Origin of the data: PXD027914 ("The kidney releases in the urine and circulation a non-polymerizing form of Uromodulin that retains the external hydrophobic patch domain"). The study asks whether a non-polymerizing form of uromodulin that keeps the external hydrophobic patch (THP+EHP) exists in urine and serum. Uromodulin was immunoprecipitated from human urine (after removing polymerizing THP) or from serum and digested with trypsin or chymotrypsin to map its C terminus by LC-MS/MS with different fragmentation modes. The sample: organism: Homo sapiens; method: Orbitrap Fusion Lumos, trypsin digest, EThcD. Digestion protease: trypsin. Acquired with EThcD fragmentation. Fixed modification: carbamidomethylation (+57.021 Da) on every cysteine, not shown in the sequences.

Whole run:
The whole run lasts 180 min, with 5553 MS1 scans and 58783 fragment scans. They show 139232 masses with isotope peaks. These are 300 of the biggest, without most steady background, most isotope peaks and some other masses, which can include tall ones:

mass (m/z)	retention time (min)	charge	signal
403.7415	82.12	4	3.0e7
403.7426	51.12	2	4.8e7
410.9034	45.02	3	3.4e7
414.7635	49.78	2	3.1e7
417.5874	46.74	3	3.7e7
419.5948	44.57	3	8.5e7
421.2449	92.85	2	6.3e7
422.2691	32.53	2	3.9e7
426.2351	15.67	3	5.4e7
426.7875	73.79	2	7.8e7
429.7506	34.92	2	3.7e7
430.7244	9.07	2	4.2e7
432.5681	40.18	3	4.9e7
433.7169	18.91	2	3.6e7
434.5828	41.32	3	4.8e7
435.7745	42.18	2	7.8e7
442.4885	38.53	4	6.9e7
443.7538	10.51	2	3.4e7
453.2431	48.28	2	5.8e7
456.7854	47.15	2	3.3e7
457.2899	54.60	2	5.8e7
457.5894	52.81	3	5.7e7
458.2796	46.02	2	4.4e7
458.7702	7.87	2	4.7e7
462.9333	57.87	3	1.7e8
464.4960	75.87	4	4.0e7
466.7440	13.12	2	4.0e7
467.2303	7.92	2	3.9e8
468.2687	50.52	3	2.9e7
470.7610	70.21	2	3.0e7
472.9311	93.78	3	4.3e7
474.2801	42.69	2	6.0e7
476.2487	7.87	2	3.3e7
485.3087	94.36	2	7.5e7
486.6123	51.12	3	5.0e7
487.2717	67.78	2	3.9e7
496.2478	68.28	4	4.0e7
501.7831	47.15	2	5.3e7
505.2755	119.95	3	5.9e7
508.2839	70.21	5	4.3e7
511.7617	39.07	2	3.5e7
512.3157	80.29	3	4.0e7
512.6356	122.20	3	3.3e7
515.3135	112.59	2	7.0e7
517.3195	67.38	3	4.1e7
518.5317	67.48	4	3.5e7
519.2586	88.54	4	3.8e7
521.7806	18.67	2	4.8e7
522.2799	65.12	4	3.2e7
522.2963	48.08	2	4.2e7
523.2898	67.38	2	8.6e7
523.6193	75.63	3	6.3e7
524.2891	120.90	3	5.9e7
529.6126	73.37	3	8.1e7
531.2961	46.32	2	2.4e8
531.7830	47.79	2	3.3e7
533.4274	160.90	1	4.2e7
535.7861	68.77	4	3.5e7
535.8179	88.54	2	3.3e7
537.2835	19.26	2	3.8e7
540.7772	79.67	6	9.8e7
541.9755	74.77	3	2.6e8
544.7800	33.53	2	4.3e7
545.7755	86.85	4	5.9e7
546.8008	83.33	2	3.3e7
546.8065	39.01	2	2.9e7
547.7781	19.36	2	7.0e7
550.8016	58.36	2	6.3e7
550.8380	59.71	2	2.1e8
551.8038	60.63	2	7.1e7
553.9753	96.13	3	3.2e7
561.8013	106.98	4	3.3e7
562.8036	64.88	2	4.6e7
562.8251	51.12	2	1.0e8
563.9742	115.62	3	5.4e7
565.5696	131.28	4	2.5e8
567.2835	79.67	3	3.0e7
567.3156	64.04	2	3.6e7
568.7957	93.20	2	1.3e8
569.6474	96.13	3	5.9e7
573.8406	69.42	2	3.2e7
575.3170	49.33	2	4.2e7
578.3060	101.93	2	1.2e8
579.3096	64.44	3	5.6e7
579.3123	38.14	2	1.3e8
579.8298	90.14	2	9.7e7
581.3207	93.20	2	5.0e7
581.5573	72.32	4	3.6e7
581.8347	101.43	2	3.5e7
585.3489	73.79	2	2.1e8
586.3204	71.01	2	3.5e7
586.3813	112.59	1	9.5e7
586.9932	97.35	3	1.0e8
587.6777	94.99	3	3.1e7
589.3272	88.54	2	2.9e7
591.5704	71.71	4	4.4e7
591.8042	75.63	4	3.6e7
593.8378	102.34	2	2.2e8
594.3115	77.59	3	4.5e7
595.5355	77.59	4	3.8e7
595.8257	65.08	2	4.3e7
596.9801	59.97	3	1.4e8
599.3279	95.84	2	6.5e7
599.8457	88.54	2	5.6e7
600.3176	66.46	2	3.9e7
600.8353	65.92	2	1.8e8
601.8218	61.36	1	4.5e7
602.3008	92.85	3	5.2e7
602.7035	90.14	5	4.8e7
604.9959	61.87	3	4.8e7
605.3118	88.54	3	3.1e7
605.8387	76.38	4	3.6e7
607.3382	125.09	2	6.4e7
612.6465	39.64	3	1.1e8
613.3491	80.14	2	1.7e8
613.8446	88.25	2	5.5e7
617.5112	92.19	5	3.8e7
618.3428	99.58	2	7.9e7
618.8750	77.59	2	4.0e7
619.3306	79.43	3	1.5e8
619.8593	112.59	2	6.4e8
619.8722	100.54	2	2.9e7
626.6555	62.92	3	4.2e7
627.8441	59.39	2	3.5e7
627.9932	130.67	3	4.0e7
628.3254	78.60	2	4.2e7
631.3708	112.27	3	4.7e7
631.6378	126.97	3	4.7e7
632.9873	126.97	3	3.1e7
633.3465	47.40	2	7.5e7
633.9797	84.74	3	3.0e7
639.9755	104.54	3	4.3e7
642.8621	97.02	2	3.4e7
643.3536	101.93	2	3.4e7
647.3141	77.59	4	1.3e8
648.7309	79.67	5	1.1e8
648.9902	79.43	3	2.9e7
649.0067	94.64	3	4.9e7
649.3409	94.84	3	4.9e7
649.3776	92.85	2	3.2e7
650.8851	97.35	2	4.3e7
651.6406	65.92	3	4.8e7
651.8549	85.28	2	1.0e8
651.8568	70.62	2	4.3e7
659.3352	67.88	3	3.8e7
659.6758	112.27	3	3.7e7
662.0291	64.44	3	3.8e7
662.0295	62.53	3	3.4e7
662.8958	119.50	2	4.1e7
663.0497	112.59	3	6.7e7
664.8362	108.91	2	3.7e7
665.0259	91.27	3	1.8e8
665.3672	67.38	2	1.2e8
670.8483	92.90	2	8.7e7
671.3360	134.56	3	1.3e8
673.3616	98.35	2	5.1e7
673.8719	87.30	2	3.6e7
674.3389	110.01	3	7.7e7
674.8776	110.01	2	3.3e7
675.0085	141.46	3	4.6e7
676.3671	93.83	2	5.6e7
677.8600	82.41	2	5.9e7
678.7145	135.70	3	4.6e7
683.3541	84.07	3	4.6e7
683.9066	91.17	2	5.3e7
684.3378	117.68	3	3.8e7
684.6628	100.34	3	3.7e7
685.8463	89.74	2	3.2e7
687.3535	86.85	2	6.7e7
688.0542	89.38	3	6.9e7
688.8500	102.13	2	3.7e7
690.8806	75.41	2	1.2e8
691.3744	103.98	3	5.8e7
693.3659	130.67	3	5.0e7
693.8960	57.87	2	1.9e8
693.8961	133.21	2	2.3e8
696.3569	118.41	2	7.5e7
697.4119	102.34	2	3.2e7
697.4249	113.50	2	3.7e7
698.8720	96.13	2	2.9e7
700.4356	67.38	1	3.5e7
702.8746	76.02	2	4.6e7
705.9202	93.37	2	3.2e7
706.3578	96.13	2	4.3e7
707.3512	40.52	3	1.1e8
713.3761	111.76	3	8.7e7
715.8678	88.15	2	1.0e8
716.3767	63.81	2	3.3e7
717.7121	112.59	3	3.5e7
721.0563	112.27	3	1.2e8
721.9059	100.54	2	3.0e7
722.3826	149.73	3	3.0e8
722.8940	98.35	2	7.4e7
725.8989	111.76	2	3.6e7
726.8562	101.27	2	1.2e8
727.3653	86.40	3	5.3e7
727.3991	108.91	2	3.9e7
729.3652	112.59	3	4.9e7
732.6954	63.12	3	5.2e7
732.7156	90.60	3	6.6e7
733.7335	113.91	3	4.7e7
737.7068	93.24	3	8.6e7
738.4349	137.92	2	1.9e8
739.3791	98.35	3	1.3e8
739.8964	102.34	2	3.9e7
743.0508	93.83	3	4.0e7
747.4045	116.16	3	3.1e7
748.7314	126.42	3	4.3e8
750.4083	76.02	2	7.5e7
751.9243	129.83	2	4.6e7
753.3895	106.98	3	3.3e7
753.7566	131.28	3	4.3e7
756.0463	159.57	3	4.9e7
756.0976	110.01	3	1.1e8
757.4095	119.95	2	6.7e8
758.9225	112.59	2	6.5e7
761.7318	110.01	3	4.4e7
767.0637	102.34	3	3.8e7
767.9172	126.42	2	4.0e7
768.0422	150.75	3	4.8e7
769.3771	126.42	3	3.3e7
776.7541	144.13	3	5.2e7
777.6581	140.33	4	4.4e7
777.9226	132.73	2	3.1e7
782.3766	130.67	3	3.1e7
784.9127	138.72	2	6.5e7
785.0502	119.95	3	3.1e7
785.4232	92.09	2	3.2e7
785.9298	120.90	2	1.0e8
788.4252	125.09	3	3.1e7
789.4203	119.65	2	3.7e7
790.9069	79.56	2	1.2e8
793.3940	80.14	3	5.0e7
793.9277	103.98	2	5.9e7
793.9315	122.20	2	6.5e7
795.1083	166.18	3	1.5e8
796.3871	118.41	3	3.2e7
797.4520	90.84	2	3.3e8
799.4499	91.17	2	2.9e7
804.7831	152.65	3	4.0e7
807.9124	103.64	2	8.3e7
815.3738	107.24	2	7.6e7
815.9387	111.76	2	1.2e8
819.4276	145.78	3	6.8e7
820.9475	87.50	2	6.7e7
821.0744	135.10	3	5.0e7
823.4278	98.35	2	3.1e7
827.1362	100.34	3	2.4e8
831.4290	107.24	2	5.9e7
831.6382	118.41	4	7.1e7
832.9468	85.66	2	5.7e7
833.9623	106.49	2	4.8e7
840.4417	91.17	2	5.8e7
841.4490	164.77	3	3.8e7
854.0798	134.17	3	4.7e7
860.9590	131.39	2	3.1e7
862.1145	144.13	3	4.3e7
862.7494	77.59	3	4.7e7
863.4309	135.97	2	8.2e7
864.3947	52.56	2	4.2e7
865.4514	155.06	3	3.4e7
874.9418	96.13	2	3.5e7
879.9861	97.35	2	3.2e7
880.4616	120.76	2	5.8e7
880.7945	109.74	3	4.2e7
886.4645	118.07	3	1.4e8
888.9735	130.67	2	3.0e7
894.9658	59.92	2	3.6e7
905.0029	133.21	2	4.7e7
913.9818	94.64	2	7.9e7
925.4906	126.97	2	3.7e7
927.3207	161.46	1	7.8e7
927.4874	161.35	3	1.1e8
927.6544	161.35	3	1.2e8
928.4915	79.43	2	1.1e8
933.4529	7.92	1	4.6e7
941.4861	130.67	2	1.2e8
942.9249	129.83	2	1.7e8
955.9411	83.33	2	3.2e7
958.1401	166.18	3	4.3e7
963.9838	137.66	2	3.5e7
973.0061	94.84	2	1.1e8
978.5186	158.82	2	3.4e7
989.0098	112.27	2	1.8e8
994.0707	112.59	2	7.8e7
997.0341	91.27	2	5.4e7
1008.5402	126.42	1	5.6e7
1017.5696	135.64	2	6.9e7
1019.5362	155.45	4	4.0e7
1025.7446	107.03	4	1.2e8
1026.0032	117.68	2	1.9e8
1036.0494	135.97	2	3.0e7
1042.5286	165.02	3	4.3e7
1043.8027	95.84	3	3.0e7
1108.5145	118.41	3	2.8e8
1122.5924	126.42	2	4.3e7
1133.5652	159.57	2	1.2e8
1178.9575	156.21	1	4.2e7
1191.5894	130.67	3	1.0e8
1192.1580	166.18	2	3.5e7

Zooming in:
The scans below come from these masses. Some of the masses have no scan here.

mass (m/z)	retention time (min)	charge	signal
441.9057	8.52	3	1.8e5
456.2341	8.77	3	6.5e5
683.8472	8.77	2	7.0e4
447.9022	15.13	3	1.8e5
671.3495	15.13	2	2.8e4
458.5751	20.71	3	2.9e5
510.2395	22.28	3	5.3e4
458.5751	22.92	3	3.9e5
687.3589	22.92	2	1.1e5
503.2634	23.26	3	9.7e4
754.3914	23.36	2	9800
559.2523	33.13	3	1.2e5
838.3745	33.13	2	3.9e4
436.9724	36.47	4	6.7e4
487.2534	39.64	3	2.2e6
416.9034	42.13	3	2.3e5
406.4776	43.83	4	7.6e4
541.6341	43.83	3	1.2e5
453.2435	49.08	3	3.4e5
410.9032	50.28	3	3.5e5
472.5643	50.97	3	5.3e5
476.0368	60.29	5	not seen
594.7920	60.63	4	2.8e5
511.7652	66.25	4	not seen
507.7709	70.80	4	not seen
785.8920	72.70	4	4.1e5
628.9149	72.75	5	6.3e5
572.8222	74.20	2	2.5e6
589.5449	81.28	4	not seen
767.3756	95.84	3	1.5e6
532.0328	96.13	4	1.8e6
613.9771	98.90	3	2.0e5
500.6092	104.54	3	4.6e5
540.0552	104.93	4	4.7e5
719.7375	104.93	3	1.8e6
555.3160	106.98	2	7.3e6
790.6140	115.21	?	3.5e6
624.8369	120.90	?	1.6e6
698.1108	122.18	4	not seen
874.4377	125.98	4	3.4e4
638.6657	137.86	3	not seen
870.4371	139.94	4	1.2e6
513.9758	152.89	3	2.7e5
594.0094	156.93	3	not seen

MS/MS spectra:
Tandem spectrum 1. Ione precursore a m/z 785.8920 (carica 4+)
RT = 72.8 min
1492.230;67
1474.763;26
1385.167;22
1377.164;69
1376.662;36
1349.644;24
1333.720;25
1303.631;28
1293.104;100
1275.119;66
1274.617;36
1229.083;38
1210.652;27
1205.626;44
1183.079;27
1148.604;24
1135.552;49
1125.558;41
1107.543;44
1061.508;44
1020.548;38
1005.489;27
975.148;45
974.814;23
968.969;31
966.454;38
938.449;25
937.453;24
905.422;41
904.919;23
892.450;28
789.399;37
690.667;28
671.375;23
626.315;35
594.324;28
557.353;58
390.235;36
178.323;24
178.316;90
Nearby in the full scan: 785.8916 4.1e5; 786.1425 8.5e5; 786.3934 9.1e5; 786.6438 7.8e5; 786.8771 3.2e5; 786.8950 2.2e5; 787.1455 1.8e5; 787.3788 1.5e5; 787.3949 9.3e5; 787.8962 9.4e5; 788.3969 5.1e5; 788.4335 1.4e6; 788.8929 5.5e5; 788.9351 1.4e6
Putative peptide: TTIGFGSPNKQGKEDCHGAPLGDAEIALTR 99%
Peak assignments:
1005.489: y19++
557.353: z5
1210.652: z12
904.919: z17++
968.969: z18++
1061.508: z20++
1125.558: z21++
1274.617: z24++
974.814: z28+++
1376.662: b27++
390.235: c4
594.324: c6
892.450: c9
1020.548: c10
1148.604: c11
1205.626: c12
1333.720: c13
789.399: c15++
966.454: c18++
1135.552: c22++
1293.104: c25++
1349.644: c26++
1385.167: c27++
1492.230: c29++
905.422: z17++ isotope
975.148: z28+++ isotope
1275.119: z24++ isotope
1377.164: b27++ isotope

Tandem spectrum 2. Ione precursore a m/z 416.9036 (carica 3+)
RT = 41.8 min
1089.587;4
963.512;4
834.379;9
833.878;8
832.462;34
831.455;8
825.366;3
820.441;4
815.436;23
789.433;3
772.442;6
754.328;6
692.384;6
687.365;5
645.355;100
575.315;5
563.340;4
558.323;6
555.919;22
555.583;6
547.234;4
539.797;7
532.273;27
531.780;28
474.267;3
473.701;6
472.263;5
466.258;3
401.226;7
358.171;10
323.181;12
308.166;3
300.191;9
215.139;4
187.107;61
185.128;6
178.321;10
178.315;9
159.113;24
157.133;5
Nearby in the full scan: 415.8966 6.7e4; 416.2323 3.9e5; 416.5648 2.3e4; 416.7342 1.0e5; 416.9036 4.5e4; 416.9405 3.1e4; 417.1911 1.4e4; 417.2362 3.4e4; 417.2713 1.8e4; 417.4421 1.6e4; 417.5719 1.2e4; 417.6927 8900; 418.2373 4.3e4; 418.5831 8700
Putative peptide: VAEIAGEYLRK 90%
Peak assignments:
539.797: y9++
575.315: y10++
563.340: z4
692.384: z5
820.441: z7
558.323: c6
687.365: c7
963.512: c9

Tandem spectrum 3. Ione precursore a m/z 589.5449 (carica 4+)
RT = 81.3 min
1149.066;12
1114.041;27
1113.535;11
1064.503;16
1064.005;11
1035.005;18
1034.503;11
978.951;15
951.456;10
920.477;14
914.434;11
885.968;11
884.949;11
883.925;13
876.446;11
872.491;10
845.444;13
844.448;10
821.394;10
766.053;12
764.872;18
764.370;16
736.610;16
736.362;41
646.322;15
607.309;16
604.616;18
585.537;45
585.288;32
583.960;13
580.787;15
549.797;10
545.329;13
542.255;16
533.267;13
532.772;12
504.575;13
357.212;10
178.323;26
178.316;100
Putative peptide: DRDNKLLEPDEGQNWELGVK 99%
Peak assignments:
545.329: y5
845.444: y7
1034.503: z18++
542.255: b14+++
646.322: c5
872.491: c7
549.797: c9++
607.309: c10++
764.370: c13++
821.394: c14++
914.434: c15++
978.951: c16++
1064.005: c18++
1113.535: c19++
532.772: b9-NH3++
585.288: precursor-NH3++++
585.537: precursor-NH3++++ isotope
764.872: c13++ isotope
1035.005: z18++ isotope
1064.503: c18++ isotope
1114.041: c19++ isotope

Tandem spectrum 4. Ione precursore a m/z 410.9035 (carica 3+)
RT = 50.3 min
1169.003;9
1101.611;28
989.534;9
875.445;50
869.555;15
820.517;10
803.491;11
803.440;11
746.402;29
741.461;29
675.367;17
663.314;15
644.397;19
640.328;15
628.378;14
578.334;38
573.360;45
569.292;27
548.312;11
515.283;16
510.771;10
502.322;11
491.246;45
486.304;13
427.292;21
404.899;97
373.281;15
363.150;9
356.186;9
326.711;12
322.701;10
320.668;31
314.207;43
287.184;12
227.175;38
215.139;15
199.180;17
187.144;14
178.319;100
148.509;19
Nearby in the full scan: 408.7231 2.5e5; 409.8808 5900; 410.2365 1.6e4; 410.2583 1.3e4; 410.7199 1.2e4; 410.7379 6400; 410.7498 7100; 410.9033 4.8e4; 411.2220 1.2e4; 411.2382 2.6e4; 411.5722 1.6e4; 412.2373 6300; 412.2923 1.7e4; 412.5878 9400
Putative peptide: ETDKLAAELIK 99%
Peak assignments:
373.281: y3
187.144: y3++
502.322: y4
573.360: y5
287.184: y5++
644.397: y6
322.701: y6++
486.304: z4
628.378: z6
741.461: z7
869.555: z8
363.150: c3
491.246: c4
675.367: c6
746.402: c7
875.445: c8
1101.611: c10
569.292: b5-H2O
640.328: b6-H2O
320.668: b6-H2O++
356.186: b7-H2O++
404.899: precursor-H2O+++
199.180: int LI-CO
227.175: int LI

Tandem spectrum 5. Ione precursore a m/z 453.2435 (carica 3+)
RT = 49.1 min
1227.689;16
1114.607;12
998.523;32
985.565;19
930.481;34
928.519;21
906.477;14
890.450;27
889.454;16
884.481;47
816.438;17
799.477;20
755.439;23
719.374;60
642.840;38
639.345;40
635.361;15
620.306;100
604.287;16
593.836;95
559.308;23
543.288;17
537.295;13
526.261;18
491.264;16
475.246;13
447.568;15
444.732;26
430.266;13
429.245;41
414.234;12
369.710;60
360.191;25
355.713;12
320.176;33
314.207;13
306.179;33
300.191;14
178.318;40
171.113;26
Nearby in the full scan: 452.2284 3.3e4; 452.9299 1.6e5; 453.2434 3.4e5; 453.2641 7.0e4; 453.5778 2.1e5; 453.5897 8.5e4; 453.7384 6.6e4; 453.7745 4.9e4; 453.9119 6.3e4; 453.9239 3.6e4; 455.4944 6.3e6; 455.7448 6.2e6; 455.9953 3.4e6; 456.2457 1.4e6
Putative peptide: GKPENIVENMVK 99%
Peak assignments:
491.264: y4
620.306: y5
719.374: y6
360.191: y6++
475.246: z4
604.287: z5
816.438: z7
930.481: z8
642.840: z11++
526.261: b5
639.345: b6
320.176: b6++
369.710: b7++
429.245: c4
543.288: c5
755.439: c7
884.481: c8
998.523: c9
447.568: precursor-NH3+++

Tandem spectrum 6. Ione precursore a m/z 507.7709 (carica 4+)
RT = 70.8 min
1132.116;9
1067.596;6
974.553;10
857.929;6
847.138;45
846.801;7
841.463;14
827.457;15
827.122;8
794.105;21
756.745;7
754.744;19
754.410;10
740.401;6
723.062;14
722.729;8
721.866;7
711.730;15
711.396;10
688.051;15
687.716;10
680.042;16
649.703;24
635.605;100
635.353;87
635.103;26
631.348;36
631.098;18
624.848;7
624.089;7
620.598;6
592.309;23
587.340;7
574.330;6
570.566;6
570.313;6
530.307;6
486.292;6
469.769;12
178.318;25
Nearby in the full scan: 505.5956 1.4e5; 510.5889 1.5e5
Putative peptide: LYRHDIMGSIAHATMLAK 60%; none of these 40%
Peak assignments:
721.866: z14++
570.313: b4
587.340: c4
857.929: c15++
469.769: y9-NH3++

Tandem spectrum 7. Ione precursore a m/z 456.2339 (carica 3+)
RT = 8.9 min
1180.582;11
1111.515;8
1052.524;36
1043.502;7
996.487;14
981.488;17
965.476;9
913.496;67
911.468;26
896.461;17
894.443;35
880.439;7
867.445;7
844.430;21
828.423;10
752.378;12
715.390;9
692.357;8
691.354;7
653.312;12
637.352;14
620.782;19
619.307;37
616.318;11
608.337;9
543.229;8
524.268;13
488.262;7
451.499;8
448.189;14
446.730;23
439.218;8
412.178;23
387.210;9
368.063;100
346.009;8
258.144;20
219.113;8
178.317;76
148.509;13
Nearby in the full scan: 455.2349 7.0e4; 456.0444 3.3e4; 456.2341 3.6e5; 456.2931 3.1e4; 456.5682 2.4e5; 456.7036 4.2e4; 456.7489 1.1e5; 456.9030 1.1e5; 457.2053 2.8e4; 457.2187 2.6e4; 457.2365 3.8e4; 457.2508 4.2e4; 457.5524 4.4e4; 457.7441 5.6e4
Putative peptide: GLHYQVEHAQGK 99%
Peak assignments:
896.461: y8
387.210: z4
524.268: z5
653.312: z6
752.378: z7
880.439: z8
1043.502: z9
488.262: c4
616.318: c5
715.390: c6
844.430: c7
981.488: c8
1052.524: c9
1180.582: c10
619.307: c11++

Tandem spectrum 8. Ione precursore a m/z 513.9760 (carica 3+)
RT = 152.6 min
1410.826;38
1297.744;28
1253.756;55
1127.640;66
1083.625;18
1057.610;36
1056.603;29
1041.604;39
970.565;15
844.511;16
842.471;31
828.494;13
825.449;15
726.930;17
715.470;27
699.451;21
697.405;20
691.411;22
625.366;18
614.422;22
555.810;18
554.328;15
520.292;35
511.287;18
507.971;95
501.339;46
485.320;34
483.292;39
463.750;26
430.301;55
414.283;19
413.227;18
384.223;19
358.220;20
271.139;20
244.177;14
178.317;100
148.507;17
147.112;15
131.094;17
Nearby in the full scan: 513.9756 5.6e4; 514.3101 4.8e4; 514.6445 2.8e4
Putative peptide: AAQLVAAAETIAGLIK 99%
Peak assignments:
147.112: y1
430.301: y4
501.339: y5
614.422: y6
715.470: y7
844.511: y8
131.094: z1
244.177: z2
414.283: z4
485.320: z5
699.451: z7
828.494: z8
970.565: z10
1041.604: z11
1253.756: z13
691.411: z14++
726.930: z15++
271.139: b3
384.223: b4
483.292: b5
554.328: b6
625.366: b7
825.449: b9
842.471: c9
1056.603: c11
1127.640: c12
1297.744: c14
1410.826: c15
507.971: precursor-H2O+++
1057.610: c11 isotope

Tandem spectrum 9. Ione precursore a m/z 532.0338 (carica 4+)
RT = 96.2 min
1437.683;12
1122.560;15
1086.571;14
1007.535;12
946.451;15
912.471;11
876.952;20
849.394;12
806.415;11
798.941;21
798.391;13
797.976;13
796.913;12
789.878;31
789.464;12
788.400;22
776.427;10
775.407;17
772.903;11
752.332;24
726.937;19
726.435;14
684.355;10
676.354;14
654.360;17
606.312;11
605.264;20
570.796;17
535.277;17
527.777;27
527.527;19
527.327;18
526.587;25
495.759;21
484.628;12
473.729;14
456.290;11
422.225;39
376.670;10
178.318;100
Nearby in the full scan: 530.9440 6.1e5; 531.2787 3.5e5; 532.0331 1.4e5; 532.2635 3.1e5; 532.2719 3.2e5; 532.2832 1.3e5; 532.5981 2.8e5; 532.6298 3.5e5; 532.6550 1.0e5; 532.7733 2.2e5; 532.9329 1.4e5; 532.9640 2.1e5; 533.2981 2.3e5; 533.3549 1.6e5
Putative peptide: QMLNALSDVLNKAEAHATAK 90%
Peak assignments:
684.355: y13++
876.952: y17++
676.354: z13++
775.407: c7
772.903: c14++
912.471: c17++
527.527: precursor-H2O++++
527.777: precursor-NH3++++

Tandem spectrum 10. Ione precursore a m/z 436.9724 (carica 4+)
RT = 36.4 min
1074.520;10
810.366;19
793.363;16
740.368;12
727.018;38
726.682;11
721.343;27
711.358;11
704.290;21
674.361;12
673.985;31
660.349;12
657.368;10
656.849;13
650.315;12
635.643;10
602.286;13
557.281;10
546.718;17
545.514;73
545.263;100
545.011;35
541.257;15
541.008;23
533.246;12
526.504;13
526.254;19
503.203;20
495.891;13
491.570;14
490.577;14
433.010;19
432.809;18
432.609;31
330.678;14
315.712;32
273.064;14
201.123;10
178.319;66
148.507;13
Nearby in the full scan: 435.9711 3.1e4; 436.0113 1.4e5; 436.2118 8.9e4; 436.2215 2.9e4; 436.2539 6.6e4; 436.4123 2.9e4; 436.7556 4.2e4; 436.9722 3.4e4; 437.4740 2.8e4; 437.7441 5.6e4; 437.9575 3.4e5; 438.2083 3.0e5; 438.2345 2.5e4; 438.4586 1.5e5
Putative peptide: YLEANHTLDEFKHK 60%; none of these 40%
Peak assignments:
1074.520: c9
602.286: c10++

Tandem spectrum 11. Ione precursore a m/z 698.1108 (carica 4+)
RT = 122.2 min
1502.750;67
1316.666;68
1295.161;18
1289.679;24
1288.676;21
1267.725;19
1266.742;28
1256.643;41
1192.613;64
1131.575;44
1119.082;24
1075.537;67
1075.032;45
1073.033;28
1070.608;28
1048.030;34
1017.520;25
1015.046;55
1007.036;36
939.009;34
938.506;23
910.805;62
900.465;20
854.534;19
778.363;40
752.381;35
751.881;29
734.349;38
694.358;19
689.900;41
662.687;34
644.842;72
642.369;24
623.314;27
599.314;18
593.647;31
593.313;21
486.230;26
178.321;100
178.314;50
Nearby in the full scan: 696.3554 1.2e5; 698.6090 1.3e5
Putative peptide: NFQFSHHLVLFDLPSHPDLLEQR 99%
Peak assignments:
593.647: y15+++
1015.046: y17++
642.369: z5
1288.676: z11
644.842: z11++
938.506: z16++
1007.036: z17++
1119.082: z19++
1192.613: z20++
1256.643: z21++
778.363: c6
1502.750: c12
751.881: c12++
900.465: c15++
1017.520: c17++
1075.032: c18++
1131.575: c19++
1316.666: c22++
1289.679: z11+H
752.381: c12++ isotope
939.009: z16++ isotope
1075.537: c18++ isotope

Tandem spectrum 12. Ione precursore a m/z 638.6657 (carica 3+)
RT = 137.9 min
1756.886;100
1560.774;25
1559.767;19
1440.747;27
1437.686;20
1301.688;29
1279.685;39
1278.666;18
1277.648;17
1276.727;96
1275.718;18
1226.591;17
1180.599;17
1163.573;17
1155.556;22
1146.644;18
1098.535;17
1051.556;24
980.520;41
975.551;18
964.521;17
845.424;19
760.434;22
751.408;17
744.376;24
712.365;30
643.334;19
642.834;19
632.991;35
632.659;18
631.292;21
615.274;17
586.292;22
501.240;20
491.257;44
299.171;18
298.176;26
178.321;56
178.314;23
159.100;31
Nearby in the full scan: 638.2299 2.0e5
Putative peptide: LYLANPAGFSEIFSTQR 99%
Peak assignments:
491.257: y4
751.408: y6
586.292: y10++
159.100: z1
1098.535: z9
1155.556: z10
1226.591: z11
1437.686: z13
1163.573: b11
760.434: c7
964.521: c9
1051.556: c10
1180.599: c11
1440.747: c13
1756.886: c16
632.659: precursor-H2O+++
632.991: precursor-NH3+++
299.171: int LAN

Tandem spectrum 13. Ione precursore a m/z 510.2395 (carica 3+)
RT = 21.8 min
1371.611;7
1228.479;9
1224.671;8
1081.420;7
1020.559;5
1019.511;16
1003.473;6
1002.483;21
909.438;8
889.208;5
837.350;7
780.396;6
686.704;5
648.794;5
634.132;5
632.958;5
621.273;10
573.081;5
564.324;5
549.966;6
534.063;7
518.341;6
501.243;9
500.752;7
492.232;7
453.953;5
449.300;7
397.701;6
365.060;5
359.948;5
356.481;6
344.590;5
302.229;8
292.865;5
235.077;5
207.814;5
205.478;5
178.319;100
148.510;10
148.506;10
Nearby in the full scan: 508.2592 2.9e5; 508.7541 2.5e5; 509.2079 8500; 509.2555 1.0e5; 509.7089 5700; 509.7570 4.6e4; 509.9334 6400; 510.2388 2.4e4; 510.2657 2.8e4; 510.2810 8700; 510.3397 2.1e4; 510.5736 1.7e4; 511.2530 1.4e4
Putative peptide: KRFDESEEFADR 99%
Peak assignments:
492.232: z4
621.273: z5
837.350: z7
1081.420: z9
1228.479: z10
302.229: c2
449.300: c3
564.324: c4
780.396: c6
909.438: c7
1371.611: c11

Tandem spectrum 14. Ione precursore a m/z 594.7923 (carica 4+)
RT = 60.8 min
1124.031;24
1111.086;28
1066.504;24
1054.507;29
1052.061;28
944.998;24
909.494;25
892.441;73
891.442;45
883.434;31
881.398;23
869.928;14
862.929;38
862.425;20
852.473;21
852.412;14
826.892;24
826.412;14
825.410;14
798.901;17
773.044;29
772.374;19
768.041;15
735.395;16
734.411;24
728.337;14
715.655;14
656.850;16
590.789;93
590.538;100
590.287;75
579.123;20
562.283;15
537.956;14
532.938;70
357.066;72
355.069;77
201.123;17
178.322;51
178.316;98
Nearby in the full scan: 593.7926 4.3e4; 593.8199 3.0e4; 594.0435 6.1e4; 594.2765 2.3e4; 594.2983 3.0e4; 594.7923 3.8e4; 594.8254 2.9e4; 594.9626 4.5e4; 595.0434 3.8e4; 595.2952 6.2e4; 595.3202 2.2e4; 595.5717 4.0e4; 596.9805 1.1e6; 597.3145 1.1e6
Putative peptide: no peptide assigned

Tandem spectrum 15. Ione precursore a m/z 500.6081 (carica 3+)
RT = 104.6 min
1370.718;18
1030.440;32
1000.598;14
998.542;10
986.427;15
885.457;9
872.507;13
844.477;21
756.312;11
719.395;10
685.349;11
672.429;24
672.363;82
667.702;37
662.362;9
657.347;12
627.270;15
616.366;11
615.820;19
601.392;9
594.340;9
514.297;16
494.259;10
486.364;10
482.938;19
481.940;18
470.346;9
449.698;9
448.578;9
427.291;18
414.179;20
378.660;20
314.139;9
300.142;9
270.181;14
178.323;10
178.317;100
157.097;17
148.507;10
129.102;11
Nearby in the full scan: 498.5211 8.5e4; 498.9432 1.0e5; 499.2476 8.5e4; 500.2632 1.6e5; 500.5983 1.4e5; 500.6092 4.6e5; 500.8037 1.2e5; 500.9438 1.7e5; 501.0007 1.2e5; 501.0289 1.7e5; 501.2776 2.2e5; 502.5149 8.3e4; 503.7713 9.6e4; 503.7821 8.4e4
Putative peptide: GVLSELDIDPWKK 99%
Peak assignments:
615.820: y10++
672.363: y11++
448.578: y11+++
657.347: z5
885.457: z7
998.542: z8
157.097: b2
270.181: b3
616.366: c6
844.477: c8
1370.718: c12
129.102: a2
Looks chimeric with: HM[+15.9949]GWVEAADLIIK, charge 3, m/z 500.26; its peaks: y4 486.364, y5 601.392, b5 627.270, y6 672.429, b6 756.312, y8 872.507

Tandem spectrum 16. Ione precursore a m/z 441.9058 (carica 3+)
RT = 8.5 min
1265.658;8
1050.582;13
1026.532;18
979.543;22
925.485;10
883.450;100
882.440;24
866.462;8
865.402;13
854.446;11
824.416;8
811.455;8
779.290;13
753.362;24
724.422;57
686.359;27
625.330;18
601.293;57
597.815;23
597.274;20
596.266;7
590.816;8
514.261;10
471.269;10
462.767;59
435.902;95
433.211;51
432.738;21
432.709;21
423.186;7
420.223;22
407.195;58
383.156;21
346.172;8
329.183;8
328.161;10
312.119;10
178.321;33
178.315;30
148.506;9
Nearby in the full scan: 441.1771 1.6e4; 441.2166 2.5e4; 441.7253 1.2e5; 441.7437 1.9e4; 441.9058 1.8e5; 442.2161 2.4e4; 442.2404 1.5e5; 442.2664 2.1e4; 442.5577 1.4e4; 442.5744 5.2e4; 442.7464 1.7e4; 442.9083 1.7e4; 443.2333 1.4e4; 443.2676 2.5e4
Putative peptide: QEAAPSRPATAPK 99%
Peak assignments:
462.767: y9++
471.269: z5
724.422: z7
811.455: z8
979.543: z10
1050.582: z11
346.172: c3
514.261: c5
601.293: c6
854.446: c8
925.485: c9
1026.532: c10
597.815: c12++
312.119: b3-NH3
383.156: b4-NH3
435.902: precursor-H2O+++

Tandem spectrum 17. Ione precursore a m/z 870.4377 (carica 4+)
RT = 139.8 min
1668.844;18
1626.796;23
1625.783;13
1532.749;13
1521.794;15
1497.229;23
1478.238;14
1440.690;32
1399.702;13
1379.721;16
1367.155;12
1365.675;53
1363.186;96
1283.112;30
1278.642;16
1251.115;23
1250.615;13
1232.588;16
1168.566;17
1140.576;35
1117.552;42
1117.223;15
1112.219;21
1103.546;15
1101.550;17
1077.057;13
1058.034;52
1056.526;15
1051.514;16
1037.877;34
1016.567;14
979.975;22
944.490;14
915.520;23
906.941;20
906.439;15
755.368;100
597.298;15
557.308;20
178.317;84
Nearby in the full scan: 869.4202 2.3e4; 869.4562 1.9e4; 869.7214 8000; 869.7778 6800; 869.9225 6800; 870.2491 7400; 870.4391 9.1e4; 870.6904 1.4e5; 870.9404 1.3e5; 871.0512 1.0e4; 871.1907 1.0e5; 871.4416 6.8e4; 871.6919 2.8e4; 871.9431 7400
Putative peptide: AGAPDPATGKPNPSSMPAFFAAHPETAPFLAWVK 99%
Peak assignments:
1399.702: y26++
1117.552: y32+++
915.520: z8
1016.567: z9
1379.721: z12
1521.794: z14
1058.034: z19++
1101.550: z20++
1250.615: z23++
1363.186: z25++
1112.219: z32+++
597.298: c7
755.368: c9
1278.642: c14
1365.675: c15
906.439: c19++
979.975: c20++
1232.588: c25++
1283.112: c26++
1367.155: c28++
1440.690: c29++
1497.229: c30++
1532.749: c31++
1625.783: c32++
1117.223: c33+++
906.941: c19++ isotope
1251.115: z23++ isotope

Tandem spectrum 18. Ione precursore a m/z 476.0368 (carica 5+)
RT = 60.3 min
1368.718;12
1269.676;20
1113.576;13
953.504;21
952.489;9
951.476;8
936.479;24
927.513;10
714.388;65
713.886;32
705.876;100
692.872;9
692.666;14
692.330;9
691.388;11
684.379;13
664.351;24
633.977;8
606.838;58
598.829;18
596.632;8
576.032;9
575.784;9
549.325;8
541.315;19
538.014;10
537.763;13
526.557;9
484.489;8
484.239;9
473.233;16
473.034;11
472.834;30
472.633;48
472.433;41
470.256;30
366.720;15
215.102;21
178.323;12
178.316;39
Putative peptide: none found

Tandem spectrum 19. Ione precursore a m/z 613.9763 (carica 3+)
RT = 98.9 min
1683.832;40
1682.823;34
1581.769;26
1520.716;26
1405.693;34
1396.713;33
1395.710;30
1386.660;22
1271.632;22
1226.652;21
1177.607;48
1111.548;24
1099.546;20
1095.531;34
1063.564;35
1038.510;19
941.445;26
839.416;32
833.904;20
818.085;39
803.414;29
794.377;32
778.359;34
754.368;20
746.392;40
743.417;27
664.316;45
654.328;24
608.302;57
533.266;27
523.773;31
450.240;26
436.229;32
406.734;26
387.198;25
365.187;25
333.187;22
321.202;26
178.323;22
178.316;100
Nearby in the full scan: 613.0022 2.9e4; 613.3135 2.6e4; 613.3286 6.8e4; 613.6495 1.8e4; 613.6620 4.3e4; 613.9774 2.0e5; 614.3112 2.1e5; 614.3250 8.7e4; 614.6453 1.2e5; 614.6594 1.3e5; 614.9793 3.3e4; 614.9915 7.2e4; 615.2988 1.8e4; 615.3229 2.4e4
Putative peptide: FRDNPVGIFNFAEGTR 99%
Peak assignments:
333.187: y3
533.266: y5
794.377: y7
941.445: y8
1111.548: y10
664.316: z6
778.359: z7
1038.510: z9
1095.531: z10
1405.693: z13
1520.716: z14
365.187: b6++
450.240: b8++
523.773: b9++
654.328: b11++
754.368: b13++
321.202: c2
436.229: c3
746.392: c6
803.414: c7
1063.564: c9
1177.607: c10
1395.710: c12
1581.769: c14
1682.823: c15
608.302: precursor-NH3+++
1396.713: c12 isotope
1683.832: c15 isotope

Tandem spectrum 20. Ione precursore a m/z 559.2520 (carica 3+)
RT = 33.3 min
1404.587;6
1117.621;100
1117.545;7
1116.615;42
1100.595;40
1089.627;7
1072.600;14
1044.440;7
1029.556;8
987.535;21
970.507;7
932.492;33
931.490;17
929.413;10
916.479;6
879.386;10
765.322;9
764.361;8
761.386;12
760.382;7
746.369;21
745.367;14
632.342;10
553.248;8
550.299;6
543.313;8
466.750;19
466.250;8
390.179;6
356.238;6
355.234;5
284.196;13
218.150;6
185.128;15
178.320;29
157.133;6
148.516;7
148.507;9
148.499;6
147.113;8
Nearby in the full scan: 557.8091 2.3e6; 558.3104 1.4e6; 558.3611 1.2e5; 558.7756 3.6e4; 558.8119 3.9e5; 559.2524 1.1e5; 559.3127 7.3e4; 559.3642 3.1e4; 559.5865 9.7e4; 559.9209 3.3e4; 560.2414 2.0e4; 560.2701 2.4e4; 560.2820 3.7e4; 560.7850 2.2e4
Putative peptide: HAVLCSEDDCISAAK 90%
Peak assignments:
147.113: y1
218.150: y2
764.361: y7
879.386: y8
765.322: b14++
929.413: c8
1044.440: c9
1404.587: c12
390.179: b7-H2O++
553.248: precursor-H2O+++

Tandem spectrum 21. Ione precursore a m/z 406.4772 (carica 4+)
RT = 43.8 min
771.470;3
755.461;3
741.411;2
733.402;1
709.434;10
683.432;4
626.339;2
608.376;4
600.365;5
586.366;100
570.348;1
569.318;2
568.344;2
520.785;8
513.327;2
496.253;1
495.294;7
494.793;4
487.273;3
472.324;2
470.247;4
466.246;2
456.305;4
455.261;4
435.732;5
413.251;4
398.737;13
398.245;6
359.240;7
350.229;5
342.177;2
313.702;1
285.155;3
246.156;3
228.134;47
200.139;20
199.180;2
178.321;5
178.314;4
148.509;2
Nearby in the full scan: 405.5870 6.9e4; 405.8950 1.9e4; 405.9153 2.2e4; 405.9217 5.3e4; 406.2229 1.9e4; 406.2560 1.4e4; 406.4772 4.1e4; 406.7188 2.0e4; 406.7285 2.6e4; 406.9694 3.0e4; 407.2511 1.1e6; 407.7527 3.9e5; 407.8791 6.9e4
Putative peptide: RAQNLGIPHLYQGR 90%
Peak assignments:
435.732: y7++
520.785: y9++
569.318: z10++
626.339: z11++
470.247: b4
487.273: c4
733.402: c13++
Looks chimeric with: NLGGLIAR, charge 2, m/z 407.25; its peaks: b2 228.134, y2 246.156, b3 285.155, b4 342.177, y3 359.240, b5 455.261, y4 472.324, b6 568.344, y6 586.366

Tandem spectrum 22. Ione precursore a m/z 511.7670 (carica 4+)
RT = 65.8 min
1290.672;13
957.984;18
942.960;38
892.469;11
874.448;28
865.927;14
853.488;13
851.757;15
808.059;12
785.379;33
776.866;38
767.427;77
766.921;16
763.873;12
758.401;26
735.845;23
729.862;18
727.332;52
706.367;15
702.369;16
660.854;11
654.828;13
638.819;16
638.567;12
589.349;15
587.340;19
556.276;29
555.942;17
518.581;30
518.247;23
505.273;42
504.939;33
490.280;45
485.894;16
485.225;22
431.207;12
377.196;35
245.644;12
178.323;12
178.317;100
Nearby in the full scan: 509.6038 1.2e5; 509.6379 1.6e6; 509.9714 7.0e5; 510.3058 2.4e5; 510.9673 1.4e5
Putative peptide: LYRHDIMGSIAHATM[+15.9949]LAK 80%; LYRHDIM[+15.9949]GSIAHATMLAK 5%
The doubt is over which residue is modified.
Peak assignments, assuming the first:
729.862: z14++
587.340: c4
702.369: c5
706.367: c12++
865.927: c15++
957.984: c17++

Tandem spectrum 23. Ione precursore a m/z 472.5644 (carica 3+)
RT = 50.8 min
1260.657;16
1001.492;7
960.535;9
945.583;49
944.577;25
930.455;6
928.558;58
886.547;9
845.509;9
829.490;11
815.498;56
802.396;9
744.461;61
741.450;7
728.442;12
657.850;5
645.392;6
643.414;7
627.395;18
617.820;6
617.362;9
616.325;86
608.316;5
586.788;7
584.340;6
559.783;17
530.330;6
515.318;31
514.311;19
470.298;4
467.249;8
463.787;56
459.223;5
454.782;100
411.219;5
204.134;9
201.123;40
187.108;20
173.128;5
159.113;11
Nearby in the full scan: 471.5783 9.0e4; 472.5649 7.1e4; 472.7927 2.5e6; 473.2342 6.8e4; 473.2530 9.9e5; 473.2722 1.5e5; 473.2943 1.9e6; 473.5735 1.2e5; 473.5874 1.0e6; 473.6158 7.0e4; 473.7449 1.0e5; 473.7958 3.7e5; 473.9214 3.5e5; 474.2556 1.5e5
Putative peptide: MLDQHEITLCR 35%; none of these 65%
Peak assignments: no ion series assigned
Looks chimeric with: VTTLNVLGK, charge 2, m/z 472.79; its peaks: b2 201.123, y2 204.134, y5 530.330, y6 643.414, b7 741.450, y7 744.461, y8 845.509

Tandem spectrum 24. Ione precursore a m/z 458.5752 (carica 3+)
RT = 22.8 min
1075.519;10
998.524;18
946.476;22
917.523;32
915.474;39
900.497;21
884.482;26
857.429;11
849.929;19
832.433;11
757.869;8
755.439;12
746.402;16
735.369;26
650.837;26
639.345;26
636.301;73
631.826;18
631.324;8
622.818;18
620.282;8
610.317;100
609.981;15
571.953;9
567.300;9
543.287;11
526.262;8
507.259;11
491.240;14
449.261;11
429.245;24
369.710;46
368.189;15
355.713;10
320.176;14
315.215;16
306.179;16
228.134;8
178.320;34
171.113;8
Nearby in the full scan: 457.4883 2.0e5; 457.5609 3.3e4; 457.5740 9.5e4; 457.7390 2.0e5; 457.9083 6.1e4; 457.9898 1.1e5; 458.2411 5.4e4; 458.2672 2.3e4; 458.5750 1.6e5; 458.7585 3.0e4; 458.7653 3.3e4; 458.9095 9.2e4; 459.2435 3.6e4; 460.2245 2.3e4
Relative to scan 5, the neutral mass is about 16.00 Da heavier. Shared peaks include that scan's b6, b6++, b7++, c4, c5, c7, c8 and c9. Moved by the same mass, divided by the ion's charge: scan 5's y4 to 507.259, y5 to 636.301, y6 to 735.369, y6++ to 368.189, z4 to 491.240.
Putative peptide: GKPENIVENM[+15.9949]VK 99%
Peak assignments:
507.259: y4
636.301: y5
735.369: y6
368.189: y6++
491.240: z4
620.282: z5
832.433: z7
946.476: z8
1075.519: z9
650.837: z11++
526.262: b5
639.345: b6
320.176: b6++
369.710: b7++
429.245: c4
543.287: c5
755.439: c7
884.482: c8
998.524: c9
622.818: c11++
228.134: int NI

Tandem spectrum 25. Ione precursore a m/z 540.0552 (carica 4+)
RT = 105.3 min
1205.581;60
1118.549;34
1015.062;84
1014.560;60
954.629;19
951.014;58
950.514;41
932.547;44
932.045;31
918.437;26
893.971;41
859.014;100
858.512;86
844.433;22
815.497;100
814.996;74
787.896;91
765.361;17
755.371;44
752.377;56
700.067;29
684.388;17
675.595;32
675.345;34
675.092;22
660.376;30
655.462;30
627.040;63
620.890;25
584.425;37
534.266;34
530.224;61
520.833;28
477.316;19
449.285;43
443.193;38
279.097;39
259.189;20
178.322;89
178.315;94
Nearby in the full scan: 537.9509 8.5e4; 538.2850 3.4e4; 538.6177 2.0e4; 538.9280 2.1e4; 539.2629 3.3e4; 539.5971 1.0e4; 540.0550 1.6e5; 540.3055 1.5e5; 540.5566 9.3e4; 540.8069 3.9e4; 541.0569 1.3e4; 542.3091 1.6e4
Putative peptide: YDFSKPYTVSGIQALVLKK 99%
Peak assignments:
627.040: y17+++
259.189: z2
584.425: z5
655.462: z6
477.316: z9++
520.833: z10++
620.890: z12++
814.996: z15++
858.512: z16++
932.045: z17++
279.097: b2
443.193: c3
530.224: c4
755.371: c6
918.437: c7
1118.549: c9
1205.581: c10
752.377: c13++
787.896: c14++
844.433: c15++
893.971: c16++
950.514: c17++
1014.560: c18++
954.629: z9+H
815.497: z15++ isotope
859.014: z16++ isotope
932.547: z17++ isotope
951.014: c17++ isotope
1015.062: c18++ isotope

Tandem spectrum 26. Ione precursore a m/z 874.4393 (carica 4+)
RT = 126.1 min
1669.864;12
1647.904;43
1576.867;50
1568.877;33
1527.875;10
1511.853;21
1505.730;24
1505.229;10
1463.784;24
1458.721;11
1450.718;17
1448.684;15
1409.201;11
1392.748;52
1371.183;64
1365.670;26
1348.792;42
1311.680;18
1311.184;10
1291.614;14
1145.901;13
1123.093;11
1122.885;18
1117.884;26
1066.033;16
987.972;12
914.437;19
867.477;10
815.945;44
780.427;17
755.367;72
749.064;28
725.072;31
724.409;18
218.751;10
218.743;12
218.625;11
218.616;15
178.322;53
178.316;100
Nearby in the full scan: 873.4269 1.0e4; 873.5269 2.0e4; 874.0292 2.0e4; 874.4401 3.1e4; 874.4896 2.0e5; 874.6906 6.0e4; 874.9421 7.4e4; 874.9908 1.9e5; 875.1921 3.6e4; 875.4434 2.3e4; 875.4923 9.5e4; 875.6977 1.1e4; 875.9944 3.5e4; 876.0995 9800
Compared with scan 17, this peptide measures about 16.01 Da heavier. Recurring here: scan 17's c9 and c15. Shifted by that mass, divided by the ion's charge: that scan's c19++ to 914.437, c20++ to 987.972, c29++ to 1448.684, c30++ to 1505.229, y32+++ to 1122.885.
Putative peptide: AGAPDPATGKPNPSSM[+15.9949]PAFFAAHPETAPFLAWVK 60%; none of these 40%
Peak assignments:
1122.885: y32+++
1066.033: z19++
1371.183: z25++
755.367: c9
1365.670: c15
914.437: c19++
987.972: c20++
1448.684: c29++
1505.229: c30++
1669.864: z15+H
1505.730: c30++ isotope

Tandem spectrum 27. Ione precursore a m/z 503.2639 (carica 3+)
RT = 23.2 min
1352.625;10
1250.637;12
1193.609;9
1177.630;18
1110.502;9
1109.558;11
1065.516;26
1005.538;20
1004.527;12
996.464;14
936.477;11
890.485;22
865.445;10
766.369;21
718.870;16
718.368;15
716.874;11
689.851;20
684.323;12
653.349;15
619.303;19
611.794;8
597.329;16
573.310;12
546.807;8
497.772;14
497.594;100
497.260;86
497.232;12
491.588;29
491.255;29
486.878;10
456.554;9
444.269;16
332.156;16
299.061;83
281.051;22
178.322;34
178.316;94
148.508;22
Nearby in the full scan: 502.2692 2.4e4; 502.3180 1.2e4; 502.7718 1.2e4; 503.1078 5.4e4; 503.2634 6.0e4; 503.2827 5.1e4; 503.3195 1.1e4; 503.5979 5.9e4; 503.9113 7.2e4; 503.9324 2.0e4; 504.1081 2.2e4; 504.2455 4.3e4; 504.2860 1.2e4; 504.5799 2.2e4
Putative peptide: EGQTVSFVAEKGQK 99%
Peak assignments:
546.807: y10++
597.329: y11++
444.269: z4
573.310: z5
890.485: z8
1177.630: z11
653.349: z12++
332.156: c3
619.303: c6
766.369: c7
865.445: c8
936.477: c9
1065.516: c10
1193.609: c11
1250.637: c12
689.851: c13++
497.232: b5-H2O
497.260: precursor-H2O+++
497.594: precursor-H2O+++ isotope

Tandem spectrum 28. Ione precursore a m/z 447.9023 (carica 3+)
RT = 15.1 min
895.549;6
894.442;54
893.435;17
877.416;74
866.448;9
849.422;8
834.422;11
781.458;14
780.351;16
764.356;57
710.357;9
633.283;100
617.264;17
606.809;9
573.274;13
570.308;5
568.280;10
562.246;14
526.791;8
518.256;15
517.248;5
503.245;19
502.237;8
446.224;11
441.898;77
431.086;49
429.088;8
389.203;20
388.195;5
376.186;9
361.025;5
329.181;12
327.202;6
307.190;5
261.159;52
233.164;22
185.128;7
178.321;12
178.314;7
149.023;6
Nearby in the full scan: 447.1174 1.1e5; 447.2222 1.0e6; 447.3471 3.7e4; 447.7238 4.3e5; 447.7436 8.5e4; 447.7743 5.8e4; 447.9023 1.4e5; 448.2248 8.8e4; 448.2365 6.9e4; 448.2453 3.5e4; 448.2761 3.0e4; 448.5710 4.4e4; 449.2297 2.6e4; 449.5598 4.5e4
Putative peptide: EGSAAERPFHIK 90%
Peak assignments:
781.458: z6
526.791: z9++
570.308: z10++
562.246: c6
606.809: c11++
441.898: precursor-H2O+++

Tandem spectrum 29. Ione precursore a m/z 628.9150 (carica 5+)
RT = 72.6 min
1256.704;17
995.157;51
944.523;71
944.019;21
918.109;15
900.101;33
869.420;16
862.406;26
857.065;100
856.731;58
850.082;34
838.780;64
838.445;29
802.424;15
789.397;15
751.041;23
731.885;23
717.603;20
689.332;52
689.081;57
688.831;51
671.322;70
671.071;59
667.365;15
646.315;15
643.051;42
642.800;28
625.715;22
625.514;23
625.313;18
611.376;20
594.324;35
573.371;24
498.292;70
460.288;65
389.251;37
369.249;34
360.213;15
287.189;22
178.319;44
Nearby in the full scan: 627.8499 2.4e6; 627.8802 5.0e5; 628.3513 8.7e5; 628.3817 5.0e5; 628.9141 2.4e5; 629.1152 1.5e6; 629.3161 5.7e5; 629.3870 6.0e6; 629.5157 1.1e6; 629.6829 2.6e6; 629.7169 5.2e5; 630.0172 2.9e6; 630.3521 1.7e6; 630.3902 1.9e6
Putative peptide: TTIGFGSPNKQGKEDCHGAPLGDAEIALTR 90%
Peak assignments:
389.251: y3
460.288: y4
573.371: y5
287.189: y5++
646.315: z18+++
850.082: z24+++
856.731: b25+++
918.109: b27+++
594.324: c6
667.365: c13++
731.885: c14++
789.397: c15++
869.420: c16++
862.406: c25+++
900.101: c26+++
995.157: c29+++
625.313: precursor-H2O^5
625.514: precursor-NH3^5
625.715: precursor-NH3^5 isotope
857.065: b25+++ isotope

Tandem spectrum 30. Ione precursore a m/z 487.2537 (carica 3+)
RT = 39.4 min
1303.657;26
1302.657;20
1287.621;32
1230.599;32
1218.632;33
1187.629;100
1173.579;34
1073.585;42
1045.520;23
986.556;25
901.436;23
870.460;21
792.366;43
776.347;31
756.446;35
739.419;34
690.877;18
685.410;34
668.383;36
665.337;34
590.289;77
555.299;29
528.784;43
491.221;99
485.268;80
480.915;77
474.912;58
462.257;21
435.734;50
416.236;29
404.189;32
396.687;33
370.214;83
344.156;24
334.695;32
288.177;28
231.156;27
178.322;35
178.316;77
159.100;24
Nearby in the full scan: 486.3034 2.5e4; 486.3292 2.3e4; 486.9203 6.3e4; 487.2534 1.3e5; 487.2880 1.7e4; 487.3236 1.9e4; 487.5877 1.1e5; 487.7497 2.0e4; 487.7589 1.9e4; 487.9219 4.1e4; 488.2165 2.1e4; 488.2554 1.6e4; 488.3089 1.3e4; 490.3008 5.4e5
Putative peptide: RGGQGVIAMVSNDR 99%
Peak assignments:
404.189: y3
491.221: y4
590.289: y5
792.366: y7
396.687: y7++
159.100: z1
776.347: z7
1045.520: z10
1173.579: z11
1230.599: z12
1287.621: z13
555.299: b6
668.383: b7
334.695: b7++
739.419: b8
370.214: b8++
870.460: b9
435.734: b9++
485.268: b10++
528.784: b11++
231.156: c2
288.177: c3
416.236: c4
685.410: c7
756.446: c8
986.556: c10
1073.585: c11
1187.629: c12
1302.657: c13
1303.657: c13 isotope

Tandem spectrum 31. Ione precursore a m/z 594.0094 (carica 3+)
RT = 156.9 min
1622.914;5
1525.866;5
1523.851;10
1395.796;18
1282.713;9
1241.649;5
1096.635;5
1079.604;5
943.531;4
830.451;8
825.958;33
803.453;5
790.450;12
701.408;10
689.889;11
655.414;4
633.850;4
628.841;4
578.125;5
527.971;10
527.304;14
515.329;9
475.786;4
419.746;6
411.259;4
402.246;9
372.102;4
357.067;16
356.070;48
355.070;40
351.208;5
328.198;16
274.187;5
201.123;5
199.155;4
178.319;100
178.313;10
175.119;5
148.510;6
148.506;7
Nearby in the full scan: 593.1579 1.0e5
Putative peptide: LSPLLNGAALEWLQVR 99%
Peak assignments:
175.119: y1
274.187: y2
402.246: y3
515.329: y4
701.408: y5
351.208: y5++
830.451: y6
943.531: y7
628.841: y11++
790.450: y14++
527.304: y14+++
825.958: z15++
201.123: b2
411.259: b4
1079.604: b11
655.414: c6
1096.635: c11
1282.713: c12
1395.796: c13
1523.851: c14
1622.914: c15

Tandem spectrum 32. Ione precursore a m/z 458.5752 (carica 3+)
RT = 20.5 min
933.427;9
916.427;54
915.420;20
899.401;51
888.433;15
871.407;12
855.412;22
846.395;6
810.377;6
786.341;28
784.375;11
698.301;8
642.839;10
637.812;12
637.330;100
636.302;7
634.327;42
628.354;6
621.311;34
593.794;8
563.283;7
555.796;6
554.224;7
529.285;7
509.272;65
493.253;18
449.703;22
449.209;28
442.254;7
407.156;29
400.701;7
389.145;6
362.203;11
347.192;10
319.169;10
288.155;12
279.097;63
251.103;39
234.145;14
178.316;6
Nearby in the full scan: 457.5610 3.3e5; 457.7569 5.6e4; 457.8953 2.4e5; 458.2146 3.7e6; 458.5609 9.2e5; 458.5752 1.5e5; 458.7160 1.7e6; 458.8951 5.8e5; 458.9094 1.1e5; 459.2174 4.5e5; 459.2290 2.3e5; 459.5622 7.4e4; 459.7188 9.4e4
Putative peptide: GKPENIVENM[+15.9949]VK 60%; none of these 40%
Peak assignments:
636.302: y5
Looks chimeric with: DYQFQSK, charge 2, m/z 458.21; its peaks: y2 234.145, b2 279.097, y3 362.203, b3 407.156, y4 509.272, b4 554.224, y5 637.330

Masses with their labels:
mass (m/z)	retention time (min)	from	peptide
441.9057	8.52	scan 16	QEAAPSRPATAPK
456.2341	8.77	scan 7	GLHYQVEHAQGK
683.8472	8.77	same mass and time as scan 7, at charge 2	GLHYQVEHAQGK
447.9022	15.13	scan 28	EGSAAERPFHIK
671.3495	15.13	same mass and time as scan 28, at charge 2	EGSAAERPFHIK
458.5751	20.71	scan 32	GKPENIVENM[+15.9949]VK (uncertain)
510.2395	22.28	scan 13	KRFDESEEFADR
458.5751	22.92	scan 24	GKPENIVENM[+15.9949]VK
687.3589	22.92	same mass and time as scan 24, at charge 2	GKPENIVENM[+15.9949]VK
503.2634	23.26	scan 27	EGQTVSFVAEKGQK
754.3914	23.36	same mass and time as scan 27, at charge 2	EGQTVSFVAEKGQK
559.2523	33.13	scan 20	HAVLCSEDDCISAAK
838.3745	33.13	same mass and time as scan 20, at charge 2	HAVLCSEDDCISAAK
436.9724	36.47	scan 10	YLEANHTLDEFKHK (uncertain)
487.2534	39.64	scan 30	RGGQGVIAMVSNDR
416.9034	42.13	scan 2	VAEIAGEYLRK
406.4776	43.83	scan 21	RAQNLGIPHLYQGR
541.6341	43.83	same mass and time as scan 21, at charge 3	RAQNLGIPHLYQGR
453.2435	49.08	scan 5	GKPENIVENMVK
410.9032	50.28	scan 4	ETDKLAAELIK
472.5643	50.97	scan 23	MLDQHEITLCR (only a guess)
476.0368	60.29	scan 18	unknown
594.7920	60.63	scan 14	unknown
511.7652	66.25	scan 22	LYRHDIMGSIAHATM[+15.9949]LAK (site uncertain)
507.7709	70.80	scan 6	LYRHDIMGSIAHATMLAK (uncertain)
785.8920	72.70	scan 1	TTIGFGSPNKQGKEDCHGAPLGDAEIALTR
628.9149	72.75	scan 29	TTIGFGSPNKQGKEDCHGAPLGDAEIALTR
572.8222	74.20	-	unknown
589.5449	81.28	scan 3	DRDNKLLEPDEGQNWELGVK
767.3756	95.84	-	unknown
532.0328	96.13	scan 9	QMLNALSDVLNKAEAHATAK
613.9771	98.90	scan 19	FRDNPVGIFNFAEGTR
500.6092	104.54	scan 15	GVLSELDIDPWKK
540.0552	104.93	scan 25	YDFSKPYTVSGIQALVLKK
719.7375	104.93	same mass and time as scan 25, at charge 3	YDFSKPYTVSGIQALVLKK
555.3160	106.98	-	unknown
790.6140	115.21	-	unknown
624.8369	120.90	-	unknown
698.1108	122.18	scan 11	NFQFSHHLVLFDLPSHPDLLEQR
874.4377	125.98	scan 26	AGAPDPATGKPNPSSM[+15.9949]PAFFAAHPETAPFLAWVK (uncertain)
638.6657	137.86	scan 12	LYLANPAGFSEIFSTQR
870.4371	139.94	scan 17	AGAPDPATGKPNPSSMPAFFAAHPETAPFLAWVK
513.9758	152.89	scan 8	AAQLVAAAETIAGLIK
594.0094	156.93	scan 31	LSPLLNGAALEWLQVR